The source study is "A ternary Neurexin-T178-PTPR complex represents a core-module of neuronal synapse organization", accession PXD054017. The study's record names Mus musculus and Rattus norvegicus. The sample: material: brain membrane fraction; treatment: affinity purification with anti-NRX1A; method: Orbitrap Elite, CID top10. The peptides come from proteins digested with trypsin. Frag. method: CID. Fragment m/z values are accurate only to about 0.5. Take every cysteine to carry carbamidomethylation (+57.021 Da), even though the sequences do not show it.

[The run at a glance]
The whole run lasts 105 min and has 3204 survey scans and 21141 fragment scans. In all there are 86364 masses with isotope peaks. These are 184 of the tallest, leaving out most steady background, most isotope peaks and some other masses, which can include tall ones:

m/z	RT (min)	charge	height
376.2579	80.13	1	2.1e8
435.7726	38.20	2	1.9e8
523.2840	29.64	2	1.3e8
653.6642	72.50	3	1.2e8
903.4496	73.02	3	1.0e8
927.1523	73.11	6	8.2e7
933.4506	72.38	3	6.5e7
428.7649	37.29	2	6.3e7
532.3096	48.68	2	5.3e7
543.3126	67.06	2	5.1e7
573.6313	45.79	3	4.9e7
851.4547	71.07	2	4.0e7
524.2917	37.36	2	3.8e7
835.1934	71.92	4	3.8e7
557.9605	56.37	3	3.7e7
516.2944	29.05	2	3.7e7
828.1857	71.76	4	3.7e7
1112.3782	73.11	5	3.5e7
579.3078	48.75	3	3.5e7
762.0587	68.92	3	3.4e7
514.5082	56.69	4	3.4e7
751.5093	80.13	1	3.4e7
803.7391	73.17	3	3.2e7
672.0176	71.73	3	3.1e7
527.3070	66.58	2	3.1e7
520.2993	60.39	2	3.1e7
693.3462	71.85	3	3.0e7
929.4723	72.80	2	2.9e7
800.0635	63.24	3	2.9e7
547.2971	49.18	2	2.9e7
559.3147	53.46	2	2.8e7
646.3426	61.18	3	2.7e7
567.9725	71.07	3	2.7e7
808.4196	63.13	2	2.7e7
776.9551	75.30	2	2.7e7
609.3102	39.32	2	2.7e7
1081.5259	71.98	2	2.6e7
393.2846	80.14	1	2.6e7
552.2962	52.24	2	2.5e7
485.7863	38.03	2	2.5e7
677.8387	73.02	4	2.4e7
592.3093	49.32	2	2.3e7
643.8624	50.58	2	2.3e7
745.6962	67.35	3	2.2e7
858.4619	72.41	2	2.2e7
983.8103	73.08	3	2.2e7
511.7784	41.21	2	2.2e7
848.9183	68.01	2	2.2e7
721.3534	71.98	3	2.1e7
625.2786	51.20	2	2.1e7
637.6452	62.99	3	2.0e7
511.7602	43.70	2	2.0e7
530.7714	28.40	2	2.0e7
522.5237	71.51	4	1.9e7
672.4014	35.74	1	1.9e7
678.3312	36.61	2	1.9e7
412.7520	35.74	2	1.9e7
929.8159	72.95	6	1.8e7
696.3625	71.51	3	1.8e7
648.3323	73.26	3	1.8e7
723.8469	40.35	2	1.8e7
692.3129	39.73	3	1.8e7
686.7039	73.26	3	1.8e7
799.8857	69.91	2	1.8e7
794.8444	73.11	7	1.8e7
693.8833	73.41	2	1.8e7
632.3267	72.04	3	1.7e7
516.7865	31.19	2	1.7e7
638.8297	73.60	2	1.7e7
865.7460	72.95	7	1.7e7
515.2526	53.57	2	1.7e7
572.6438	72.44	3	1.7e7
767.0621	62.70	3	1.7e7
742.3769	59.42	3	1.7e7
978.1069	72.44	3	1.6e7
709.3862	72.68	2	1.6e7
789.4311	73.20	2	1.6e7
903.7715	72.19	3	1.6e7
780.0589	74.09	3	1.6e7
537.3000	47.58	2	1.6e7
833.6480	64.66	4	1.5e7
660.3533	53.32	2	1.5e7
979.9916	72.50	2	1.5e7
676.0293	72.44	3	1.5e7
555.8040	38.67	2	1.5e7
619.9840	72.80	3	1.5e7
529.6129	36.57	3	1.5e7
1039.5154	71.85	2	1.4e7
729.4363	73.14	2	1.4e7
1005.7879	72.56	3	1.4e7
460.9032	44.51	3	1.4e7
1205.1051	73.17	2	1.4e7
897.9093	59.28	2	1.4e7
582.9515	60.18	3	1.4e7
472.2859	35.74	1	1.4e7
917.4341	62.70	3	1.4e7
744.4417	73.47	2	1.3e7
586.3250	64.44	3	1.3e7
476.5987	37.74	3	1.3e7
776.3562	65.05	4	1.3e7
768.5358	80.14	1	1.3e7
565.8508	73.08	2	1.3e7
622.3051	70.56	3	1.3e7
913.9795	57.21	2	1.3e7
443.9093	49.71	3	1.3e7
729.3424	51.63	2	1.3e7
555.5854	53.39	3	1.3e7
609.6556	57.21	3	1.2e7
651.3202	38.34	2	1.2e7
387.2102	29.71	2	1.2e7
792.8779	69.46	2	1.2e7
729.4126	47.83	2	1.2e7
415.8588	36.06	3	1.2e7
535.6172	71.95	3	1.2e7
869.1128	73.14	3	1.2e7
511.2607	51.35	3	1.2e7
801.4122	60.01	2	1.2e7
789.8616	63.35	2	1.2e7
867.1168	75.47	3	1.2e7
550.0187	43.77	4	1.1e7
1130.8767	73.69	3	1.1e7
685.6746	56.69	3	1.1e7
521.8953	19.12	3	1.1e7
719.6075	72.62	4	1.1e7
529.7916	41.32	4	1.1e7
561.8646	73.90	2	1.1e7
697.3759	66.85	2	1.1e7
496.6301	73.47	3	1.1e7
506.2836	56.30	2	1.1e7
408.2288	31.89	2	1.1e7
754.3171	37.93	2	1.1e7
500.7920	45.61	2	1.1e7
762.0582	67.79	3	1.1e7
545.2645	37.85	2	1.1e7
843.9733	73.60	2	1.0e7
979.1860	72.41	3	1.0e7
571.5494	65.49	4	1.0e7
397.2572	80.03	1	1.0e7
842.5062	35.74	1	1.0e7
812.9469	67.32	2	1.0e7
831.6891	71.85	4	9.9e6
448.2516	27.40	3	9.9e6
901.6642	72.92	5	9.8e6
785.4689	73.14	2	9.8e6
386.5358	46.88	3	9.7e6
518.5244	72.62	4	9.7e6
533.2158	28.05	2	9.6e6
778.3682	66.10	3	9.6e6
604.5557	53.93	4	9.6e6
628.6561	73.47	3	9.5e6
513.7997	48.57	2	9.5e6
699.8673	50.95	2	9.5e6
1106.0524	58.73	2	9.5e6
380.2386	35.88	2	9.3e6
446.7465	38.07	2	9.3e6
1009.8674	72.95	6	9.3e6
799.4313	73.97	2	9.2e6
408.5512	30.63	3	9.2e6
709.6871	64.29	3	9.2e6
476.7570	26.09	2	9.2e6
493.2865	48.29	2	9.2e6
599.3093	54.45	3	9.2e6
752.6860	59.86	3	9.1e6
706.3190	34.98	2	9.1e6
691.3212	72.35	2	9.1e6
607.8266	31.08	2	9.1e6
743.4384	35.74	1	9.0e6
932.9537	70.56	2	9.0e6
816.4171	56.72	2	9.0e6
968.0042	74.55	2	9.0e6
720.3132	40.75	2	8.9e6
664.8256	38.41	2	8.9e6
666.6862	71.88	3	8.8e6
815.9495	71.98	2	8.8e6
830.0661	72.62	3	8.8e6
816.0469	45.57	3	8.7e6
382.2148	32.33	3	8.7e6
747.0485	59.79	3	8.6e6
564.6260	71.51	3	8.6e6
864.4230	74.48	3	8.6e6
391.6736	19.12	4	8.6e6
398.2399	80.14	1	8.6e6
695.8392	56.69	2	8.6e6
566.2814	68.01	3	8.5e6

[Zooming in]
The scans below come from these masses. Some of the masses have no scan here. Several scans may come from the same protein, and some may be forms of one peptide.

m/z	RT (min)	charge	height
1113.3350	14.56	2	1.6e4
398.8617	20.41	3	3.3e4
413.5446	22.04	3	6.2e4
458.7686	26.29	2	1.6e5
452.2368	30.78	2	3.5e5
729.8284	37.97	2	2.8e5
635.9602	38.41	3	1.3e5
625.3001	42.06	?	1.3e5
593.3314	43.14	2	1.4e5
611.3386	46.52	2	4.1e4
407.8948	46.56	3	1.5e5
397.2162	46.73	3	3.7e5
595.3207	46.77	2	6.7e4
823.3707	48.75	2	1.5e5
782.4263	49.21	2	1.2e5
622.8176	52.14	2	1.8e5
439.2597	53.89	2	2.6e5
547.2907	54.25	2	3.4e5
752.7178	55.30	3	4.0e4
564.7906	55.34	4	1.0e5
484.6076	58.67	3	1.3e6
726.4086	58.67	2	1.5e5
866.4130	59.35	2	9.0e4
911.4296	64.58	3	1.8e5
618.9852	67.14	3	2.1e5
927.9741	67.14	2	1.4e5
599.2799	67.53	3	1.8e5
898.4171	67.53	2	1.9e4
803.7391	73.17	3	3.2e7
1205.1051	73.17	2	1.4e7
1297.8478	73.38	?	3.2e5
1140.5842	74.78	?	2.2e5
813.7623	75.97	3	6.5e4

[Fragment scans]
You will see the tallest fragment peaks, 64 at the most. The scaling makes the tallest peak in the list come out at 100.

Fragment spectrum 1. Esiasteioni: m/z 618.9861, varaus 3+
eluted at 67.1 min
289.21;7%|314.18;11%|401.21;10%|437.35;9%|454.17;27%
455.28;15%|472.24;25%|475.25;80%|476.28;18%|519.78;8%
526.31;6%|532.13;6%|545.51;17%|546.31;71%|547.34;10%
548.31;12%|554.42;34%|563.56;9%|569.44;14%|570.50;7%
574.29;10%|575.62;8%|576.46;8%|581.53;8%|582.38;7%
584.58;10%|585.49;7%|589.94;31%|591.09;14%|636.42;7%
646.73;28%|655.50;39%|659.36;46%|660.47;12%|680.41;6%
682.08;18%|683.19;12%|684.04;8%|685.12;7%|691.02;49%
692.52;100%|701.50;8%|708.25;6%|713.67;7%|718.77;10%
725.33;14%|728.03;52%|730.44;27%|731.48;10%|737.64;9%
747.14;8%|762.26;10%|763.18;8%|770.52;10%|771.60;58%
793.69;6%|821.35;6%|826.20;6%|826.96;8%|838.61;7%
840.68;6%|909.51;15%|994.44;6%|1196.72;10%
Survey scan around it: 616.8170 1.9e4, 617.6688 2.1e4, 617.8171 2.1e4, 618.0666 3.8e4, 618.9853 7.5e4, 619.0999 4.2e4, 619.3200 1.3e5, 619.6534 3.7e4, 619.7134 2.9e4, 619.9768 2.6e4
Proposed peptides: {"GANASAPDQLSLALAWNR": 0.99}
From: Transient receptor potential cation channel subfamily M member 3 (Trpm3, J9SQF3)
Ion assignments:
- 289.21: y2+
- 475.25: y3+
- 546.31: y4+
- 659.36: y5+
- 730.44: y6+
- 692.52: y12++
- 728.03: y13++
- 771.60: y14++
- 314.18: b4+
- 401.21: b5+
- 472.24: b6+
- 569.44: b7+
- 563.56: b12++
- 1196.72: b13+
- 655.50: b14++
- 691.02: b15++
- 994.44: b11-H2O+
- 554.42: b12-H2O++
- 589.94: b13-H2O++
- 682.08: b15-H2O++
- 454.17: b6-H2O+ or b10-H2O++
- 476.28: y3+ M+1
- 547.34: y4+ M+1
- 660.47: y5+ M+1
- 731.48: y6+ M+1

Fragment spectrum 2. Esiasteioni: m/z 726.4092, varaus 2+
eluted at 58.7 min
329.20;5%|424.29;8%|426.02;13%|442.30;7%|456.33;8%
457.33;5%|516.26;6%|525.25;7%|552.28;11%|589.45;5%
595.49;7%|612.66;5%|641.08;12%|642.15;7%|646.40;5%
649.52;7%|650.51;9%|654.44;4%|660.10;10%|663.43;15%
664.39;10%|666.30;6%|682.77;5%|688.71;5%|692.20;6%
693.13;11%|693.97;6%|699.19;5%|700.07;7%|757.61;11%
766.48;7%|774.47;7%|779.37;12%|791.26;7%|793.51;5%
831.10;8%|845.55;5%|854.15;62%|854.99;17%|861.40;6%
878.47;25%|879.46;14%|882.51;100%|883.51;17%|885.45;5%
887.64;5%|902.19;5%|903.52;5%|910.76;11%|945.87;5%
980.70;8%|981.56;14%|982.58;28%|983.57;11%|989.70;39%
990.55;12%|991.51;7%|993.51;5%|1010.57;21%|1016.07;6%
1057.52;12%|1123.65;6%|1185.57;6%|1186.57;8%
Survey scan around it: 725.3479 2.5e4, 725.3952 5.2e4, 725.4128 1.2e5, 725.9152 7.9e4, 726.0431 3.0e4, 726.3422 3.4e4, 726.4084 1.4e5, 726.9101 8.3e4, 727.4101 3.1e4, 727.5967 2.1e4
Proposed peptides: {"GSLALQPFLVGGHR": 0.90}
From: Leucine-rich repeat LGI family member 3 (Lgi3, Q8K406)
Ion assignments:
- 426.02: y4+
- 525.25: y5+
- 882.51: y8+
- 1010.57: y9+
- 654.44: y12++
- 329.20: b4+
- 442.30: b5+
- 993.51: y9-NH3+
- 424.29: b5-H2O+
- 552.28: b6-H2O+
- 649.52: b7-H2O+
- 650.51: b7-NH3+
- 883.51: y8+ M+1

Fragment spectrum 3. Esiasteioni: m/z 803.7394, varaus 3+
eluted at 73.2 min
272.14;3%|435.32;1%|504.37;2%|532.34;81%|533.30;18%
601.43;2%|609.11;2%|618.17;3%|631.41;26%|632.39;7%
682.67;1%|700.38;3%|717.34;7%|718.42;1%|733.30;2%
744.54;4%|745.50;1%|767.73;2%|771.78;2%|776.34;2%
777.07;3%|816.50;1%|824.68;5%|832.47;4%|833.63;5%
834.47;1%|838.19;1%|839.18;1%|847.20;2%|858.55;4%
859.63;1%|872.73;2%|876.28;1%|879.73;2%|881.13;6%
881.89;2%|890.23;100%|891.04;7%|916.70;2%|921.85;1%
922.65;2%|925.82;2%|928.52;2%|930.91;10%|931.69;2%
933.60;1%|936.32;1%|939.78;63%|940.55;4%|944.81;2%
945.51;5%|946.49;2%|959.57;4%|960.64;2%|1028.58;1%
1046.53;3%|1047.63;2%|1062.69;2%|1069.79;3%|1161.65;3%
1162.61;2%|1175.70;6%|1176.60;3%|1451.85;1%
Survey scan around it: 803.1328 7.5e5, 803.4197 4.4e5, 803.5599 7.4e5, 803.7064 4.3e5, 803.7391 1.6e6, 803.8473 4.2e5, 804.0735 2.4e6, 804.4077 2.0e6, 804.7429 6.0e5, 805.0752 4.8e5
Proposed peptides: {"FDGALNVDLTEFQTNLVPYPR": 0.99}
From: Tubulin alpha-1A chain (Tuba1a, P68369) (or a close relative)
Ion assignments:
- 272.14: y2+
- 532.34: y4+
- 631.41: y5+
- 744.54: y6+
- 858.55: y7+
- 959.57: y8+
- 832.47: b8+
- 945.51: b9+
- 1046.53: b10+
- 1175.70: b11+
- 776.34: b14++
- 833.63: b15++
- 890.23: b16++
- 939.78: b17++
- 700.38: b7-NH3+
- 928.52: b9-NH3+
- 881.13: b16-H2O++
- 930.91: b17-H2O++ or b17-NH3++
- 533.30: y4+ M+1
- 632.39: y5+ M+1
- 745.50: y6+ M+1
- 859.63: y7+ M+1
- 946.49: b9+ M+1
- 960.64: y8+ M+1
- 1047.63: b10+ M+1
- 1176.60: b11+ M+1

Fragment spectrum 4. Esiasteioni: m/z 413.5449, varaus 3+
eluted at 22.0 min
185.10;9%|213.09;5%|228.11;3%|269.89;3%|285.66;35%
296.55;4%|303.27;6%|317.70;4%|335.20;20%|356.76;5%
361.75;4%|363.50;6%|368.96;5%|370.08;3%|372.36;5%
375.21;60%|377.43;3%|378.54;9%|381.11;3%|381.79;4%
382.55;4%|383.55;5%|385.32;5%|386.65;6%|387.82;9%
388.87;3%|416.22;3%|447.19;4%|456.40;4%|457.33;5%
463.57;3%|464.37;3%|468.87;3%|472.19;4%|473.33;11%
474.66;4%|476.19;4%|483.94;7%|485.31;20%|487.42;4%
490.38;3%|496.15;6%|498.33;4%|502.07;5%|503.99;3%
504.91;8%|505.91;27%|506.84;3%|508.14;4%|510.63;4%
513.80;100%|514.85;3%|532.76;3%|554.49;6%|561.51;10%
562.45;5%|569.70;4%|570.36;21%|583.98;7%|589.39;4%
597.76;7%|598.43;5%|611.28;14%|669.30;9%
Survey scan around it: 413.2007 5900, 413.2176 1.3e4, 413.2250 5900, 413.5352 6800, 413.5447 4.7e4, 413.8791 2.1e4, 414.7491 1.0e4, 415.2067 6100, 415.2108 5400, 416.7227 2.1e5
Proposed peptides: {"DPGGRGEPGLQR": 0.99}
From: SRC kinase signaling inhibitor 1 (Srcin1, A0ABK0LET3, Rattus norvegicus)
Ion assignments:
- 303.27: y2+
- 416.22: y3+
- 473.33: y4+
- 570.36: y5+
- 285.66: y5++
- 378.54: y7++
- 485.31: y9++
- 513.80: y10++
- 213.09: b2+
- 669.30: b7+
- 335.20: b7++
- 504.91: y10-H2O++
- 185.10: a2+

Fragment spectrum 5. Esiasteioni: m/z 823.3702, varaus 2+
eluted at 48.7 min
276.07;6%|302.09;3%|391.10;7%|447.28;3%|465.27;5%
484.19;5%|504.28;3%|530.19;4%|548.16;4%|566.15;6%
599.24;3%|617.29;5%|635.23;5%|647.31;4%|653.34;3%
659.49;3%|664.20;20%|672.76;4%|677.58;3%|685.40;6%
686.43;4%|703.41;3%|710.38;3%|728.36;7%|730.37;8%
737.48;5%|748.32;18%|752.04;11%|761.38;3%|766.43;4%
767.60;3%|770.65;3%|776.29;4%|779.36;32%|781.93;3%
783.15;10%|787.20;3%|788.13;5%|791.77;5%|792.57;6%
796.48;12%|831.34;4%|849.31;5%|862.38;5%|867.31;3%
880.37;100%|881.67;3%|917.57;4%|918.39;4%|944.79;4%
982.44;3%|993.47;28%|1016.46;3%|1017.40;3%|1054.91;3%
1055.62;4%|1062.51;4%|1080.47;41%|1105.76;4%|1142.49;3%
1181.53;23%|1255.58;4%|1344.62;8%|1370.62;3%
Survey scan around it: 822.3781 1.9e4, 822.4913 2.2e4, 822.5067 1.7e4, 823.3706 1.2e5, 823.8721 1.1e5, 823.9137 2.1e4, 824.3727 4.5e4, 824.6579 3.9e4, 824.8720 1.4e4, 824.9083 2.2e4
Proposed peptides: {"TAEYTSITDCIDTR": 0.99}
From: Transient receptor potential cation channel subfamily M member 3 (Trpm3, J9SQF3)
Ion assignments:
- 276.07: y2+
- 391.10: y3+
- 504.28: y4+
- 664.20: y5+
- 779.36: y6+
- 880.37: y7+
- 993.47: y8+
- 1080.47: y9+
- 1181.53: y10+
- 1344.62: y11+
- 672.76: y11++
- 302.09: b3+
- 465.27: b4+
- 566.15: b5+
- 653.34: b6+
- 766.43: b7+
- 867.31: b8+
- 982.44: b9+
- 1142.49: b10+
- 1255.58: b11+
- 1370.62: b12+
- 647.31: y5-NH3+
- 761.38: y6-H2O+
- 862.38: y7-H2O+
- 1062.51: y9-H2O+
- 447.28: b4-H2O+
- 548.16: b5-H2O+
- 635.23: b6-H2O+
- 748.32: b7-H2O+
- 849.31: b8-H2O+

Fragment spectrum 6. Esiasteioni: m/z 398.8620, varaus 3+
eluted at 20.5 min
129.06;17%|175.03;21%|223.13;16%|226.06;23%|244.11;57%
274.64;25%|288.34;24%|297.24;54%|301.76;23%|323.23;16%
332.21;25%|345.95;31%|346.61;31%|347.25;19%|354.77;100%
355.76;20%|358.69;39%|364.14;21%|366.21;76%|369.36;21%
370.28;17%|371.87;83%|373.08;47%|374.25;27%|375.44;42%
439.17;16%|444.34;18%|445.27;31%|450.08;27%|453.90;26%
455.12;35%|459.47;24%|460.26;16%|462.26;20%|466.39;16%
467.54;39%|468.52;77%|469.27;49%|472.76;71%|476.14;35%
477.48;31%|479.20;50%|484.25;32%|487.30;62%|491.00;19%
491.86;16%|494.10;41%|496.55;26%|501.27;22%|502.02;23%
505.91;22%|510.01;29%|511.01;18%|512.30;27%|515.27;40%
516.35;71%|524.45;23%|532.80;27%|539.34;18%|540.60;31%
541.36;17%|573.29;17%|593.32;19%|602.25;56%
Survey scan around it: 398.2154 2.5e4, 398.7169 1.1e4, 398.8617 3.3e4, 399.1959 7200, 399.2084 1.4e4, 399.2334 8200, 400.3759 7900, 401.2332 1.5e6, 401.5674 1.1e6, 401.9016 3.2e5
Proposed peptides: {"IHDINDNEPK": 0.99}
From: Cadherin-9 (Cdh9, P70407)
Ion assignments:
- 244.11: y2+
- 487.30: y4+
- 602.25: y5+
- 301.76: y5++
- 358.69: y6++
- 472.76: y8++
- 366.21: b3+
- 479.20: b4+
- 593.32: b5+
- 297.24: b5++
- 354.77: b6++
- 476.14: b8++
- 129.06: y1-H2O+
- 223.13: a2+

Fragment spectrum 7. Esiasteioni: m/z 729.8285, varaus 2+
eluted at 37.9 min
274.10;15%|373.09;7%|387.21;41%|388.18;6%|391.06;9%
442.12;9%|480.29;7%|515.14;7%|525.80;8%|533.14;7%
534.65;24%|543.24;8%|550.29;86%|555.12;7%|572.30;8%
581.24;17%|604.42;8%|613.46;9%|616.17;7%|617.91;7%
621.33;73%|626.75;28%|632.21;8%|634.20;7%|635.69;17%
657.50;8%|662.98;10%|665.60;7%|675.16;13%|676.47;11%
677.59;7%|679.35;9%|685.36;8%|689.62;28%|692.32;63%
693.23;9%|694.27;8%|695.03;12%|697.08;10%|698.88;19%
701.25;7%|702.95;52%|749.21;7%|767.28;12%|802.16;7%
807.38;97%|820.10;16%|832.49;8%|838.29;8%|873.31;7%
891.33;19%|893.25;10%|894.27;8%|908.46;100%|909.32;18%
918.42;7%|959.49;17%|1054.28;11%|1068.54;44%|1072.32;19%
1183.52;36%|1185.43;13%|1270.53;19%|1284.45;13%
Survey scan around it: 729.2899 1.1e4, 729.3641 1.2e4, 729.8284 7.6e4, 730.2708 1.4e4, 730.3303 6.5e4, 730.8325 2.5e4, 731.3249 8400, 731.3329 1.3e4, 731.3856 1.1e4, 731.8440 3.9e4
Proposed peptides: {"TSSDCTDAAYIVR": 0.99}
From: Transient receptor potential cation channel subfamily M member 3 (Trpm3, J9SQF3)
Ion assignments:
- 274.10: y2+
- 387.21: y3+
- 550.29: y4+
- 621.33: y5+
- 692.32: y6+
- 807.38: y7+
- 908.46: y8+
- 1068.54: y9+
- 534.65: y9++
- 1183.52: y10+
- 1270.53: y11+
- 635.69: y11++
- 679.35: y12++
- 391.06: b4+
- 767.28: b7+
- 838.29: b8+
- 909.32: b9+
- 1072.32: b10+
- 1185.43: b11+
- 1284.45: b12+
- 525.80: y9-H2O++
- 626.75: y11-H2O++
- 373.09: b4-H2O+
- 533.14: b5-H2O+
- 634.20: b6-H2O+
- 749.21: b7-H2O+
- 1054.28: b10-H2O+
- 891.33: b9-H2O+ or y8-NH3+
- 388.18: y3+ M+1
- 693.23: y6+ M+1

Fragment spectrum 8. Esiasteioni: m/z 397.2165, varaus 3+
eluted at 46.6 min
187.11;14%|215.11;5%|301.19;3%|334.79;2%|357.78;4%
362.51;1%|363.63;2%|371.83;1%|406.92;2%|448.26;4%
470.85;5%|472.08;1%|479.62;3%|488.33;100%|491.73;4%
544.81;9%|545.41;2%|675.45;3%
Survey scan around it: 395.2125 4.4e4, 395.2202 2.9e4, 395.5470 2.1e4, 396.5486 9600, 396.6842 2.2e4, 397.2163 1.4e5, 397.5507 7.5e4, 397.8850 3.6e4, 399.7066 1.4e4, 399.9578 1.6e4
Proposed peptides: {"TLYHNLFGPK": 0.99}
From: Transient receptor potential cation channel subfamily M member 3 (Trpm3, J9SQF3)
Ion assignments:
- 301.19: y3+
- 448.26: y4+
- 675.45: y6+
- 406.92: y7++
- 488.33: y8++
- 544.81: y9++
- 215.11: b2+
- 187.11: a2+

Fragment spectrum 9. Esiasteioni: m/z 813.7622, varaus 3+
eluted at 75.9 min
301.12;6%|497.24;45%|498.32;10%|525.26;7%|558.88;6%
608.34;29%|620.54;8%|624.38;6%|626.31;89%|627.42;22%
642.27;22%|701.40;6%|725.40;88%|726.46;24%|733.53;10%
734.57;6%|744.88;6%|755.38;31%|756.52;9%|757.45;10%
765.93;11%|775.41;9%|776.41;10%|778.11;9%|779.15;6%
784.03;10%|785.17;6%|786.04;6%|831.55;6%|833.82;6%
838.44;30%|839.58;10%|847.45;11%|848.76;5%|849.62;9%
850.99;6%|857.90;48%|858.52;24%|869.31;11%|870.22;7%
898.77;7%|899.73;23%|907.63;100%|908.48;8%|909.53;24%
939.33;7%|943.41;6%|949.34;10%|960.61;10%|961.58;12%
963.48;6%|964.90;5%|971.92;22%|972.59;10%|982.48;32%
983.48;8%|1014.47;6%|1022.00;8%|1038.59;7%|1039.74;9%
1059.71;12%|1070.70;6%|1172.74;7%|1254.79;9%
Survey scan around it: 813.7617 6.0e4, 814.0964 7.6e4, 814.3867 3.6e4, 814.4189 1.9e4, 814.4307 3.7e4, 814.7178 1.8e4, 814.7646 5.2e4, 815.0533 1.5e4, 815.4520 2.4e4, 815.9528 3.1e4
Proposed peptides: {"DGAVSLVINLGSGAFEAIVEPVN(-nh3)GK": 0.70, "anything else": 0.30}
From: Neurexin-3 (Nrxn3, Q6P9K9), if the peptide is right
Ion assignments:
- 301.12: y3+
- 497.24: y5+
- 626.31: y6+
- 725.40: y7+
- 838.44: y8+
- 909.53: y9+
- 1038.59: y10+
- 786.04: y16++
- 899.73: y18++
- 949.34: y19++
- 642.27: b7+
- 755.38: b8+
- 869.31: b9+
- 982.48: b10+
- 1254.79: b14+
- 765.93: b16++
- 857.90: b18++
- 907.63: b19++
- 971.92: b20++
- 608.34: y6-H2O+
- 525.26: b6-H2O+
- 624.38: b7-H2O+
- 498.32: y5+ M+1
- 627.42: y6+ M+1
- 726.46: y7+ M+1
- 756.52: b8+ M+1
- 839.58: y8+ M+1
- 870.22: b9+ M+1
- 983.48: b10+ M+1

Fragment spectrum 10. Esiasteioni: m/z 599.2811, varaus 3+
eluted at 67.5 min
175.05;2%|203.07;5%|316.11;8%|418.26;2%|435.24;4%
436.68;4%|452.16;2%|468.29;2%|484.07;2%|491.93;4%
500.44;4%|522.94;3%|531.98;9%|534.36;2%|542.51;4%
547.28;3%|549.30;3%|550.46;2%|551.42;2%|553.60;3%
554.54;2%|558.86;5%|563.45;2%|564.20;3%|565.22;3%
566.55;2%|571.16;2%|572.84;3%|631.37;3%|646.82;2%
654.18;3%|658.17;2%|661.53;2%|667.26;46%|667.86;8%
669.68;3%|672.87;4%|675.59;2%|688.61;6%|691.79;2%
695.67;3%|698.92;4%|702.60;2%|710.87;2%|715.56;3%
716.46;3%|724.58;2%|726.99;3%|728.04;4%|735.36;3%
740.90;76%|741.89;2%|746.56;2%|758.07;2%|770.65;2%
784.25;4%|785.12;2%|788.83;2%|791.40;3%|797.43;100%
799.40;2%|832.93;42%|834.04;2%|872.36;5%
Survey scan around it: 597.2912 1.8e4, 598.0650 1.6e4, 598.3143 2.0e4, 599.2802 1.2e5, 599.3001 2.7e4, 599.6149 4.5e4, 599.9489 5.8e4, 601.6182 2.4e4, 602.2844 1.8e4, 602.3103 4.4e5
Proposed peptides: {"MALFFWQHGEEAMAK": 0.99}
From: Transient receptor potential cation channel subfamily M member 3 (Trpm3, J9SQF3)
Ion assignments:
- 549.30: y5+
- 735.36: y7+
- 872.36: y8+
- 667.26: y11++
- 740.90: y12++
- 797.43: y13++
- 832.93: y14++
- 203.07: b2+
- 316.11: b3+

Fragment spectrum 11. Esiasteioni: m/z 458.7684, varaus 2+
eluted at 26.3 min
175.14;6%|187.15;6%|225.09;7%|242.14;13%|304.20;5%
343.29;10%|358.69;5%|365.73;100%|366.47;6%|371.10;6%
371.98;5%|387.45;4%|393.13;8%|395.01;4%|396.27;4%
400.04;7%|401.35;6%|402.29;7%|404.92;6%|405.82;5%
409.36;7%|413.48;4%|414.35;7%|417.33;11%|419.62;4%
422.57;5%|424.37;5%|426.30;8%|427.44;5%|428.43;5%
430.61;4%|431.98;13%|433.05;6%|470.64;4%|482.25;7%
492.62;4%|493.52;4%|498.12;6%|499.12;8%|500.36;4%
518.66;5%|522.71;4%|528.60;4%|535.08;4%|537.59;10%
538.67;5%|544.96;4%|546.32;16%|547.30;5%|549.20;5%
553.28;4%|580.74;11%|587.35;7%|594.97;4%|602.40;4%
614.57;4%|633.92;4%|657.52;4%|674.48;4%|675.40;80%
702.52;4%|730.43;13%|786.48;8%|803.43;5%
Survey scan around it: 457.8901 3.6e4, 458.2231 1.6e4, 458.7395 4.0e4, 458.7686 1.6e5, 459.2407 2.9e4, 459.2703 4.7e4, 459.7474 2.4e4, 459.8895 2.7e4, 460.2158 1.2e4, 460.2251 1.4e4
Proposed peptides: none found

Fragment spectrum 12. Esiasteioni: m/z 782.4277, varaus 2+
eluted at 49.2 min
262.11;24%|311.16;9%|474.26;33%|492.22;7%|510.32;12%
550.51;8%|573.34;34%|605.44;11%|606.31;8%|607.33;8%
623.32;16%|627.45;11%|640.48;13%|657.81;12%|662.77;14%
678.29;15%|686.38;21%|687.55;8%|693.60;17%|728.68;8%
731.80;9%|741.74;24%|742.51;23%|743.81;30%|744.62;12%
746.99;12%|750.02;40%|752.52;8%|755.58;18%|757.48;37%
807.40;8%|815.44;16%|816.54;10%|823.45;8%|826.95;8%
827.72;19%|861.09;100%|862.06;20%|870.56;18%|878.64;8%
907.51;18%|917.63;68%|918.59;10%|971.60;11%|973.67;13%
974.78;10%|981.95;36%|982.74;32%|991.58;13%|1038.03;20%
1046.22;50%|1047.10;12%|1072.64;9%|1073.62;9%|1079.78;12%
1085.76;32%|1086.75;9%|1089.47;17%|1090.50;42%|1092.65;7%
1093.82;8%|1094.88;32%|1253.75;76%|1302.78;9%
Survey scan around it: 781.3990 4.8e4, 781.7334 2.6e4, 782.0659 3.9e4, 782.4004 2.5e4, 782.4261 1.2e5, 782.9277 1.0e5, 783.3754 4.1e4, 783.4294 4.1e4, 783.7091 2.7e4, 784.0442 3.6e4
Proposed peptides: {"APAAPANTLAIVPDSR": 0.99}
From: Transient receptor potential cation channel subfamily M member 3 (Trpm3, J9SQF3)
Ion assignments:
- 262.11: y2+
- 474.26: y4+
- 573.34: y5+
- 686.38: y6+
- 757.48: y7+
- 870.56: y8+
- 971.60: y9+
- 1085.76: y10+
- 1253.75: y12+
- 627.45: y12++
- 746.99: y15++
- 311.16: b4+
- 807.40: b9+
- 878.64: b10+
- 991.58: b11+
- 1302.78: b14+
- 973.67: b11-H2O+
- 1072.64: b12-H2O+
- 1073.62: b12-NH3+
- 687.55: y6+ M+1
- 1086.75: y10+ M+1

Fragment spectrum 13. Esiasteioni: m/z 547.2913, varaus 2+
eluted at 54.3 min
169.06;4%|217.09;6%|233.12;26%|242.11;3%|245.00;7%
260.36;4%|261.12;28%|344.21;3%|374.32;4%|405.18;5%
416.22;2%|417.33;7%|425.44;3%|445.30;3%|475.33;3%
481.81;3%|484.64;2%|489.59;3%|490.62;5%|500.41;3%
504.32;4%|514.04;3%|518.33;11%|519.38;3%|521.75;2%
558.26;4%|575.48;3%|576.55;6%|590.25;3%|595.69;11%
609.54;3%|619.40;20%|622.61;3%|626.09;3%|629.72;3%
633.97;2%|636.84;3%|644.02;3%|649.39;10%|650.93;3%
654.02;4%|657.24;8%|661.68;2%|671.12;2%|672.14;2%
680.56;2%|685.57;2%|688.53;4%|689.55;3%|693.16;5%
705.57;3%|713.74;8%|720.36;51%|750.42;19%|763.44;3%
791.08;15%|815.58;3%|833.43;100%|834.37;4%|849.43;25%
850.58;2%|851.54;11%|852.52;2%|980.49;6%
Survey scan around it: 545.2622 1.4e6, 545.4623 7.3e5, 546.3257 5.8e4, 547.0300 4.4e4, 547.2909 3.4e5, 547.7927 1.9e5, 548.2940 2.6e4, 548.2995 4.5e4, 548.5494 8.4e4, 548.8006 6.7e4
Proposed peptides: {"LFITDDELK": 0.95}
From: Transient receptor potential cation channel subfamily M member 3 (Trpm3, J9SQF3)
Ion assignments:
- 260.36: y2+
- 504.32: y4+
- 619.40: y5+
- 720.36: y6+
- 833.43: y7+
- 980.49: y8+
- 261.12: b2+
- 374.32: b3+
- 475.33: b4+
- 590.25: b5+
- 233.12: a2+

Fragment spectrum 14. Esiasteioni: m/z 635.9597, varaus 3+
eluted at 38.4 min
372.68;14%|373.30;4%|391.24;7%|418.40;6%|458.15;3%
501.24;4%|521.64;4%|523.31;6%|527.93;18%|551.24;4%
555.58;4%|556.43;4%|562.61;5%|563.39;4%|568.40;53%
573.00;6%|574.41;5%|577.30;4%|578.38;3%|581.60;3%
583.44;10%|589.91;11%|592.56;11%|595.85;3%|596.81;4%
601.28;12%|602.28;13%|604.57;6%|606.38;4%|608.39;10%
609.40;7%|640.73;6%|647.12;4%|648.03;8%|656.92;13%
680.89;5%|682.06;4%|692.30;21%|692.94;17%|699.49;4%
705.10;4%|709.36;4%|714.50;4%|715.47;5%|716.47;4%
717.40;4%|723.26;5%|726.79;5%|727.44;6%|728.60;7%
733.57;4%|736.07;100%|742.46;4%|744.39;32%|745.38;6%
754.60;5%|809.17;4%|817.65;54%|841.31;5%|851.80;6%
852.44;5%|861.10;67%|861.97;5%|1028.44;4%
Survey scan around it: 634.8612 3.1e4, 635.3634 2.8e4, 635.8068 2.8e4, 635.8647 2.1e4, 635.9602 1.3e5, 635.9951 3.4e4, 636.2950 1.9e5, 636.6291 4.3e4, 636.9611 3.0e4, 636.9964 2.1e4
Proposed peptides: {"ANSYSAEEPNVPYAHTR": 0.99}
From: Transient receptor potential cation channel subfamily M member 3 (Trpm3, J9SQF3)
Ion assignments:
- 744.39: y6+
- 372.68: y6++
- 527.93: y9++
- 592.56: y10++
- 656.92: y11++
- 692.30: y12++
- 736.07: y13++
- 817.65: y14++
- 861.10: y15++
- 723.26: b7+
- 583.44: y10-H2O++
- 648.03: y11-H2O++
- 745.38: y6+ M+1

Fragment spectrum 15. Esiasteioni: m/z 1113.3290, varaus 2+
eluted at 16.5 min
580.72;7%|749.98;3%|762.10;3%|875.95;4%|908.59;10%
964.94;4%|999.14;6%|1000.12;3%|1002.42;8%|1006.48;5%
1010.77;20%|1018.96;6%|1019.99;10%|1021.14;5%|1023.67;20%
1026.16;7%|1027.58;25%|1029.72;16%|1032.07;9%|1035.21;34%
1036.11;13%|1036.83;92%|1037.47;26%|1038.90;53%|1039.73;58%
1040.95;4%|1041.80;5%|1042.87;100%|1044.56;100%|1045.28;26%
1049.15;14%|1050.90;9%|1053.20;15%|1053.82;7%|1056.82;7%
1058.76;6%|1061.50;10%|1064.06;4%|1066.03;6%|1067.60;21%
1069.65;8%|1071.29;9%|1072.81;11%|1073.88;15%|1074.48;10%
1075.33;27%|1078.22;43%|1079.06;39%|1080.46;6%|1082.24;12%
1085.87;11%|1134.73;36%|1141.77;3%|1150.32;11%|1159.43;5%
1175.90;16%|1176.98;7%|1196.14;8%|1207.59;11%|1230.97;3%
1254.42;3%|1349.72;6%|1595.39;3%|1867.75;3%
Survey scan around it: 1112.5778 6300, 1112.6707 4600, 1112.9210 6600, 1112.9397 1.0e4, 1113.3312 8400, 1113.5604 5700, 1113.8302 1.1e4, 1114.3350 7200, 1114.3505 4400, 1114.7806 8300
Proposed peptides: no peptide assigned

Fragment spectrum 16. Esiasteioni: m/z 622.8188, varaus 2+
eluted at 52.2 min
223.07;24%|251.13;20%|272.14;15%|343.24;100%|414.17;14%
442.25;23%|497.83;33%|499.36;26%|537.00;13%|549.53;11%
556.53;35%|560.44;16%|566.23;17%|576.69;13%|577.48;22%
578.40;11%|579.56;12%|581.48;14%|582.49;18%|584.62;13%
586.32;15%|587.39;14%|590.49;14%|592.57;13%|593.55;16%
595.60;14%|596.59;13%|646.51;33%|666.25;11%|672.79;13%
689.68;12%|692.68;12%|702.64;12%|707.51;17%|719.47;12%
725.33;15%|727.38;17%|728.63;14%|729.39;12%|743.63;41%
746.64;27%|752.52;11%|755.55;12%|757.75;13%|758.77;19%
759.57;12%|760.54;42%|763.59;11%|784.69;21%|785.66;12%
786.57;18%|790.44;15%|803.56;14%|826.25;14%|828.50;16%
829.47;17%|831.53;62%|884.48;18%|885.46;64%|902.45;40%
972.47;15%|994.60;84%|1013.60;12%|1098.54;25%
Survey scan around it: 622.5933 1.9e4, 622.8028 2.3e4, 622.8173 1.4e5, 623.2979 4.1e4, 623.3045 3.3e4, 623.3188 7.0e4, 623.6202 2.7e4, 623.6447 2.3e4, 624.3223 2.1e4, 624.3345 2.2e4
Proposed peptides: {"SYYANFGVPVK": 0.99}
From: Transient receptor potential cation channel subfamily M member 3 (Trpm3, J9SQF3)
Ion assignments:
- 343.24: y3+
- 442.25: y4+
- 499.36: y5+
- 646.51: y6+
- 760.54: y7+
- 831.53: y8+
- 994.60: y9+
- 497.83: y9++
- 579.56: y10++
- 251.13: b2+
- 414.17: b3+
- 902.45: b8+
- 1098.54: b10+
- 884.48: b8-H2O+
- 885.46: b8-NH3+
- 223.07: a2+

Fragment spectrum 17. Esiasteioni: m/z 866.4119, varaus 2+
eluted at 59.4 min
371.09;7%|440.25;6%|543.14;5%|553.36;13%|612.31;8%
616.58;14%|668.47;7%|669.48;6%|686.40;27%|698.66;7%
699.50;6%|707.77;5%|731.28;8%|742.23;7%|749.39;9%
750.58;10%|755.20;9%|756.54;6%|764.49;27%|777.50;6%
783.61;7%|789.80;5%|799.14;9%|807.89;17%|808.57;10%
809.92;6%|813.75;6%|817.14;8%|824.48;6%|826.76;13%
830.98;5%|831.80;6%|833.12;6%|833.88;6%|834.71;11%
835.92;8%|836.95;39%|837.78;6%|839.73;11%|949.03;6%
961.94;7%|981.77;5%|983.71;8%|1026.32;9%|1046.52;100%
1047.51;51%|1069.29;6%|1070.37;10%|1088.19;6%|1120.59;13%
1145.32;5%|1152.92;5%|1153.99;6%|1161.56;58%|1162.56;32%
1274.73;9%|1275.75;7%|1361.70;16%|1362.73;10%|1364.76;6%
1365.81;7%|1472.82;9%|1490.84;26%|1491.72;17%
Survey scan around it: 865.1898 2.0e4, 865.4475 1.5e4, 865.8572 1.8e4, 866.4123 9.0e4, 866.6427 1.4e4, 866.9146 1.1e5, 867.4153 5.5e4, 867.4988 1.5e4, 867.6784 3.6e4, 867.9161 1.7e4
Proposed peptides: {"LQESIDPAEHPFYSV": 0.99}
From: a variant or close relative of Transient receptor potential cation channel subfamily M member 3 (Trpm3, J9SQF3)
Ion assignments:
- 612.31: y5+
- 749.39: y6+
- 1046.52: y9+
- 1161.56: y10+
- 1274.73: y11+
- 1361.70: y12+
- 1490.84: y13+
- 809.92: y14++
- 686.40: b6+
- 1120.59: b10+
- 1364.76: b12+
- 764.49: b13++
- 807.89: b14++
- 1472.82: y13-H2O+
- 440.25: b4-H2O+
- 553.36: b5-H2O+
- 668.47: b6-H2O+
- 1047.51: y9+ M+1
- 1162.56: y10+ M+1
- 1275.75: y11+ M+1
- 1362.73: y12+ M+1
- 1491.72: y13+ M+1

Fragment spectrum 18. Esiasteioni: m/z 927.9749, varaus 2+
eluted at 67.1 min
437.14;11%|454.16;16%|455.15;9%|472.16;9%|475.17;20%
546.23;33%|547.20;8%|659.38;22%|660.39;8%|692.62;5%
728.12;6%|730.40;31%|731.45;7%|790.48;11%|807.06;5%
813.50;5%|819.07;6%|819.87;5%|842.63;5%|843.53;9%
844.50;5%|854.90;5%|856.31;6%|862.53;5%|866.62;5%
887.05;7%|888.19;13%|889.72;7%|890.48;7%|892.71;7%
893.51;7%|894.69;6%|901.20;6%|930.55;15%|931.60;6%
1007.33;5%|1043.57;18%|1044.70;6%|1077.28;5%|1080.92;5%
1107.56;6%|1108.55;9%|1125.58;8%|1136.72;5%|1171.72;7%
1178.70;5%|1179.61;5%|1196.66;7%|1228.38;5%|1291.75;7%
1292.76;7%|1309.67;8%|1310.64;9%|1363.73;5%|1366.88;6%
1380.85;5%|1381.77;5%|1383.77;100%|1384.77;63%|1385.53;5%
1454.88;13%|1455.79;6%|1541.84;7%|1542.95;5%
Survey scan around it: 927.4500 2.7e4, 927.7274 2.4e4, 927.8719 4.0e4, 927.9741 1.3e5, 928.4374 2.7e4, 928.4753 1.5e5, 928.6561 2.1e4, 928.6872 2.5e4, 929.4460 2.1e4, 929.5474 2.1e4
The same neutral mass as scan 1, at another charge and at about the same time. Recurring here: scan 1's b6+, b13+, y3+, y4+, y5+ and y6+.
Proposed peptides: {"GANASAPDQLSLALAWNR": 0.99}
From: Transient receptor potential cation channel subfamily M member 3 (Trpm3, J9SQF3)
Ion assignments:
- 475.17: y3+
- 546.23: y4+
- 659.38: y5+
- 730.40: y6+
- 843.53: y7+
- 930.55: y8+
- 1043.57: y9+
- 1171.72: y10+
- 1383.77: y12+
- 1454.88: y13+
- 1541.84: y14+
- 807.06: y15++
- 472.16: b6+
- 1125.58: b12+
- 1196.66: b13+
- 1309.67: b14+
- 1380.85: b15+
- 454.16: b6-H2O+
- 1107.56: b12-H2O+
- 1108.55: b12-NH3+
- 1178.70: b13-H2O+
- 1179.61: b13-NH3+
- 1291.75: b14-H2O+
- 1363.73: b15-NH3+
- 547.20: y4+ M+1
- 660.39: y5+ M+1
- 731.45: y6+ M+1
- 844.50: y7+ M+1
- 931.60: y8+ M+1
- 1044.70: y9+ M+1
- 1381.77: b15+ M+1
- 1384.77: y12+ M+1
- 1455.79: y13+ M+1
- 1542.95: y14+ M+1

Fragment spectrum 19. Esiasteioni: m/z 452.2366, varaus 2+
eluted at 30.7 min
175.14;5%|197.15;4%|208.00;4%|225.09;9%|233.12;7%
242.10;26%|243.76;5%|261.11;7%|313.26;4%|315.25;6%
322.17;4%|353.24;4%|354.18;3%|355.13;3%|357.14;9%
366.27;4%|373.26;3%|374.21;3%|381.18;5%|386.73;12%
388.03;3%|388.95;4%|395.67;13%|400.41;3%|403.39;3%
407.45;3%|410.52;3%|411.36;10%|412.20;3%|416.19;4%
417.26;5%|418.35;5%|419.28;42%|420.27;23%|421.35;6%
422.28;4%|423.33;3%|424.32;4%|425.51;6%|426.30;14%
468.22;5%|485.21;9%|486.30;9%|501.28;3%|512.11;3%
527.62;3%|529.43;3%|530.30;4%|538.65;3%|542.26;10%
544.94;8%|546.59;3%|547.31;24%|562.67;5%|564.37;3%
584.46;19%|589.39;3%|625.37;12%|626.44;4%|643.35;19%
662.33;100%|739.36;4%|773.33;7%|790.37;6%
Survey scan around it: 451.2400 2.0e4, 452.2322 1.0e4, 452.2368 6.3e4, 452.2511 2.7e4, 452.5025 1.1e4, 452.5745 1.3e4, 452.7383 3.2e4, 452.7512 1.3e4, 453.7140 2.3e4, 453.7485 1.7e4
Proposed peptides: {"LQDQPFR": 0.99}
From: Transient receptor potential cation channel subfamily M member 3 (Trpm3, J9SQF3) (or a close relative)
Ion assignments:
- 175.14: y1+
- 322.17: y2+
- 419.28: y3+
- 547.31: y4+
- 662.33: y5+
- 790.37: y6+
- 395.67: y6++
- 242.10: b2+
- 357.14: b3+
- 485.21: b4+
- 530.30: y4-NH3+
- 773.33: y6-NH3+
- 386.73: y6-H2O++
- 225.09: b2-NH3+
- 468.22: b4-NH3+

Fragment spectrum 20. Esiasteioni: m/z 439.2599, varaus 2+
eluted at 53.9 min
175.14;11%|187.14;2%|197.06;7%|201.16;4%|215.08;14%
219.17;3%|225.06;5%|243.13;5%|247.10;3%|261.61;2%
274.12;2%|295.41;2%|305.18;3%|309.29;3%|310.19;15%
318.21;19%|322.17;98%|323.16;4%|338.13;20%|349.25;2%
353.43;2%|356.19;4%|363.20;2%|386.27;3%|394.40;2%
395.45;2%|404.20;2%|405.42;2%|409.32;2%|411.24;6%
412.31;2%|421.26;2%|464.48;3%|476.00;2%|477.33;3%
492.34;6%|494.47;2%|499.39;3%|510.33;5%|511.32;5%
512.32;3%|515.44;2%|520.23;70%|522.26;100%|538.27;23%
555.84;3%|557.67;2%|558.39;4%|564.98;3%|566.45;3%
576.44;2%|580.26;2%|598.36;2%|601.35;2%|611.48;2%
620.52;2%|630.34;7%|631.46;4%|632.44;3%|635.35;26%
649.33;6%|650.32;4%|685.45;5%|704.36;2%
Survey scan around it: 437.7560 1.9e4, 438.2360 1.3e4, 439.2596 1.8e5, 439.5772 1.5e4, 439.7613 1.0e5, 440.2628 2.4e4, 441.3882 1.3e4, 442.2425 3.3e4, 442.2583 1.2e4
Proposed peptides: {"ELITVFR": 0.98}
From: Transient receptor potential cation channel subfamily M member 3 (Trpm3, J9SQF3) (or a close relative)
Ion assignments:
- 175.14: y1+
- 322.17: y2+
- 421.26: y3+
- 522.26: y4+
- 635.35: y5+
- 318.21: y5++
- 243.13: b2+
- 356.19: b3+
- 305.18: y2-NH3+
- 404.20: y3-NH3+
- 225.06: b2-H2O+
- 338.13: b3-H2O+
- 538.27: b5-H2O+
- 685.45: b6-H2O+
- 215.08: a2+

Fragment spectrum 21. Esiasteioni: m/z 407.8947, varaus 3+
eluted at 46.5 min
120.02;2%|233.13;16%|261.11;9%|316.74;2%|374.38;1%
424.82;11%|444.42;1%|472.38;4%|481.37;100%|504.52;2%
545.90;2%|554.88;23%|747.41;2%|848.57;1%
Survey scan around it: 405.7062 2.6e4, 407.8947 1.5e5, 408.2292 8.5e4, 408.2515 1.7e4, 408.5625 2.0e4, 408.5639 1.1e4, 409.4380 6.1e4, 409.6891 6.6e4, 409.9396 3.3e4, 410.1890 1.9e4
Compared with scan 13, the neutral mass is about 128.09 Da heavier. The peaks in common include scan 13's b2+ and b3+. Moved by the same mass: that scan's y5+ to 747.41 (y6+ here), y6+ to 848.57 (y7+ here).
Proposed peptides: {"LFITDDELKK": 0.99}
From: Transient receptor potential cation channel subfamily M member 3 (Trpm3, J9SQF3)
Ion assignments:
- 316.74: y5++
- 747.41: y6+
- 848.57: y7+
- 424.82: y7++
- 481.37: y8++
- 554.88: y9++
- 261.11: b2+
- 374.38: b3+
- 472.38: y8-H2O++
- 233.13: a2+
- 120.02: Imm-F

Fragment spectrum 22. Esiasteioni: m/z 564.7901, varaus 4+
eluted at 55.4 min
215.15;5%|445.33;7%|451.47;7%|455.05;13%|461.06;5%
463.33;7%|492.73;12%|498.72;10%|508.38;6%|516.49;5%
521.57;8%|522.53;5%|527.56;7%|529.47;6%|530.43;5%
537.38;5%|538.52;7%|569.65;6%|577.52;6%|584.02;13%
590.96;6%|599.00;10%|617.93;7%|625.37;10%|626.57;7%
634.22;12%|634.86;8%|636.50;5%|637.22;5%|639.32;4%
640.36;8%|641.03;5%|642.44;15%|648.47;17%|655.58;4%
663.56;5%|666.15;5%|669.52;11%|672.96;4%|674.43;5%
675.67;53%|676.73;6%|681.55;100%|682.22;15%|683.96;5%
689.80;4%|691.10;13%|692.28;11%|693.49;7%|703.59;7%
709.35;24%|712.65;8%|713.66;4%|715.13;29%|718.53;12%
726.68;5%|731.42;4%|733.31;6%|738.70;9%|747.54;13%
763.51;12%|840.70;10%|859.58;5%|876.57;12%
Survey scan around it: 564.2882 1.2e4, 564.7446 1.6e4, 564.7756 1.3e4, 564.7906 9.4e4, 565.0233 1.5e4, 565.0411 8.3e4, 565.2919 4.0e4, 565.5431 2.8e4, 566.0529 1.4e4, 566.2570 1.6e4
Proposed peptides: {"LTVLNSMHSHFILADNGTTGK": 0.99}
From: Transient receptor potential cation channel subfamily M member 3 (Trpm3, J9SQF3)
Ion assignments:
- 463.33: y5+
- 577.52: y6+
- 763.51: y8+
- 876.57: y9+
- 648.47: y18+++
- 715.13: y20+++
- 215.15: b2+
- 634.22: b11++
- 691.10: b12++
- 747.54: b13++
- 840.70: b15++
- 599.00: b16+++
- 445.33: y5-H2O+
- 674.43: y7-H2O+
- 675.67: y19-H2O+++
- 625.37: b11-H2O++
- 738.70: b13-H2O++
- 492.73: b9++ or b13-H2O+++

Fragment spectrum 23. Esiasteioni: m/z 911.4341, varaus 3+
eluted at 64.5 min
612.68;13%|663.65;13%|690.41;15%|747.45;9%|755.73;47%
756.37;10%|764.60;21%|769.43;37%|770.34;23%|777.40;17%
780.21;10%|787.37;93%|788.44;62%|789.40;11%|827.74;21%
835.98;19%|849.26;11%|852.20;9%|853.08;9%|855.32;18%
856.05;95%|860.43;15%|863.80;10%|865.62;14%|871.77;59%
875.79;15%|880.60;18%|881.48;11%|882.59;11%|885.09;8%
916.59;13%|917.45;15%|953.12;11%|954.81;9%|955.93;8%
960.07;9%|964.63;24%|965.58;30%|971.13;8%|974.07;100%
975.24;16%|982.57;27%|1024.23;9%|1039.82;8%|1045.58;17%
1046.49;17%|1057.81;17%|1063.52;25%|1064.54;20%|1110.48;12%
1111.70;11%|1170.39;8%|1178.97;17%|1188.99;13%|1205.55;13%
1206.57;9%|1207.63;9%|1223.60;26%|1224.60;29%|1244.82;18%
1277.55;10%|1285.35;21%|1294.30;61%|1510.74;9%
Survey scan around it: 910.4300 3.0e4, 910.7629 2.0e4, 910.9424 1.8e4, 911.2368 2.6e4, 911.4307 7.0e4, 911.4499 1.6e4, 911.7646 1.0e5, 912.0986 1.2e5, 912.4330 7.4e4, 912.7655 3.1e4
Proposed peptides: {"AYHEQLSVAE(-h2o)ITNACFEPANQMVK": 0.10, "AYHE(-h2o)QLSVAEITNACFEPANQMVK": 0.10, "AYHEQLSVAEIT(-h2o)NACFEPANQMVK": 0.10, "AYHEQLS(-h2o)VAEITNACFEPANQMVK": 0.05, "anything else": 0.65}
From: Tubulin alpha-1A chain (Tuba1a, P68369) (or a close relative), if the peptide is right
Ion assignments for the first candidate:
- 690.41: y6+
- 787.37: y7+
- 916.59: y8+
- 1063.52: y9+
- 1110.48: b10+
- 1057.81: b19++
- 769.43: y7-H2O+
- 1277.55: y11-NH3+
- 964.63: b17-H2O++
- 755.73: y13++ or b14++
- 1205.55: b11-H2O+ or y10-H2O+
- 1223.60: b11+ or y10+
- 1064.54: y9+ M+1

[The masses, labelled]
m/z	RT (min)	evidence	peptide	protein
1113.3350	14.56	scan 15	unlabelled	-
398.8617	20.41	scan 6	IHDINDNEPK	Cdh9
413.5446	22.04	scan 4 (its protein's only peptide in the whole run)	DPGGRGEPGLQR	Srcin1 (rests on one peptide)
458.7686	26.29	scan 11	unlabelled	-
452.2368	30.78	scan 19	LQDQPFR	Trpm3 (or a close relative)
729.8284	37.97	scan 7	TSSDCTDAAYIVR	Trpm3
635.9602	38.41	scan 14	ANSYSAEEPNVPYAHTR	Trpm3
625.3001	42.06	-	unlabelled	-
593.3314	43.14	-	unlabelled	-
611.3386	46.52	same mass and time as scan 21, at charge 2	LFITDDELKK	Trpm3
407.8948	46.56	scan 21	LFITDDELKK	Trpm3
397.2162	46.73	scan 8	TLYHNLFGPK	Trpm3
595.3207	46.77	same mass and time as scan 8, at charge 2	TLYHNLFGPK	Trpm3
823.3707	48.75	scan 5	TAEYTSITDCIDTR	Trpm3
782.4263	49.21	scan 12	APAAPANTLAIVPDSR	Trpm3
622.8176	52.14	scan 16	SYYANFGVPVK	Trpm3
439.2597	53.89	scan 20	ELITVFR	Trpm3 (or a close relative)
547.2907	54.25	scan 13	LFITDDELK	Trpm3
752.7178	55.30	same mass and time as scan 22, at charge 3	LTVLNSMHSHFILADNGTTGK	Trpm3
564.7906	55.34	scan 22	LTVLNSMHSHFILADNGTTGK	Trpm3
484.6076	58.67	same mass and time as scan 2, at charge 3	GSLALQPFLVGGHR	Lgi3
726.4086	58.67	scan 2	GSLALQPFLVGGHR	Lgi3
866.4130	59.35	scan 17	LQESIDPAEHPFYSV	a variant or close relative of Trpm3
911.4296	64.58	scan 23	AYHEQLSVAE(-h2o)ITNACFEPANQMVK (only a guess)	Tuba1a (or a close relative), if the peptide is right
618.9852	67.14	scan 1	GANASAPDQLSLALAWNR	Trpm3
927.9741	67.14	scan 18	GANASAPDQLSLALAWNR	Trpm3
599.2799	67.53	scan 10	MALFFWQHGEEAMAK	Trpm3
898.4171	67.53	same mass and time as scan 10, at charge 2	MALFFWQHGEEAMAK	Trpm3
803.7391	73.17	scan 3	FDGALNVDLTEFQTNLVPYPR	Tuba1a (or a close relative)
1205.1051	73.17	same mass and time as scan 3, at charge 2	FDGALNVDLTEFQTNLVPYPR	Tuba1a (or a close relative)
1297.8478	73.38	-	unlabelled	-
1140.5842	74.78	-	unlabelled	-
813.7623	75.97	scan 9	DGAVSLVINLGSGAFEAIVEPVN(-nh3)GK (uncertain)	Nrxn3, if the peptide is right

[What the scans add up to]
- Scans 1, 5, 7, 8, 10, 12, 13, 14, 16, 17, 18, 19, 20, 21 and 22: 14 peptides of Transient receptor potential cation channel subfamily M member 3 (Trpm3, J9SQF3) or of its close relatives.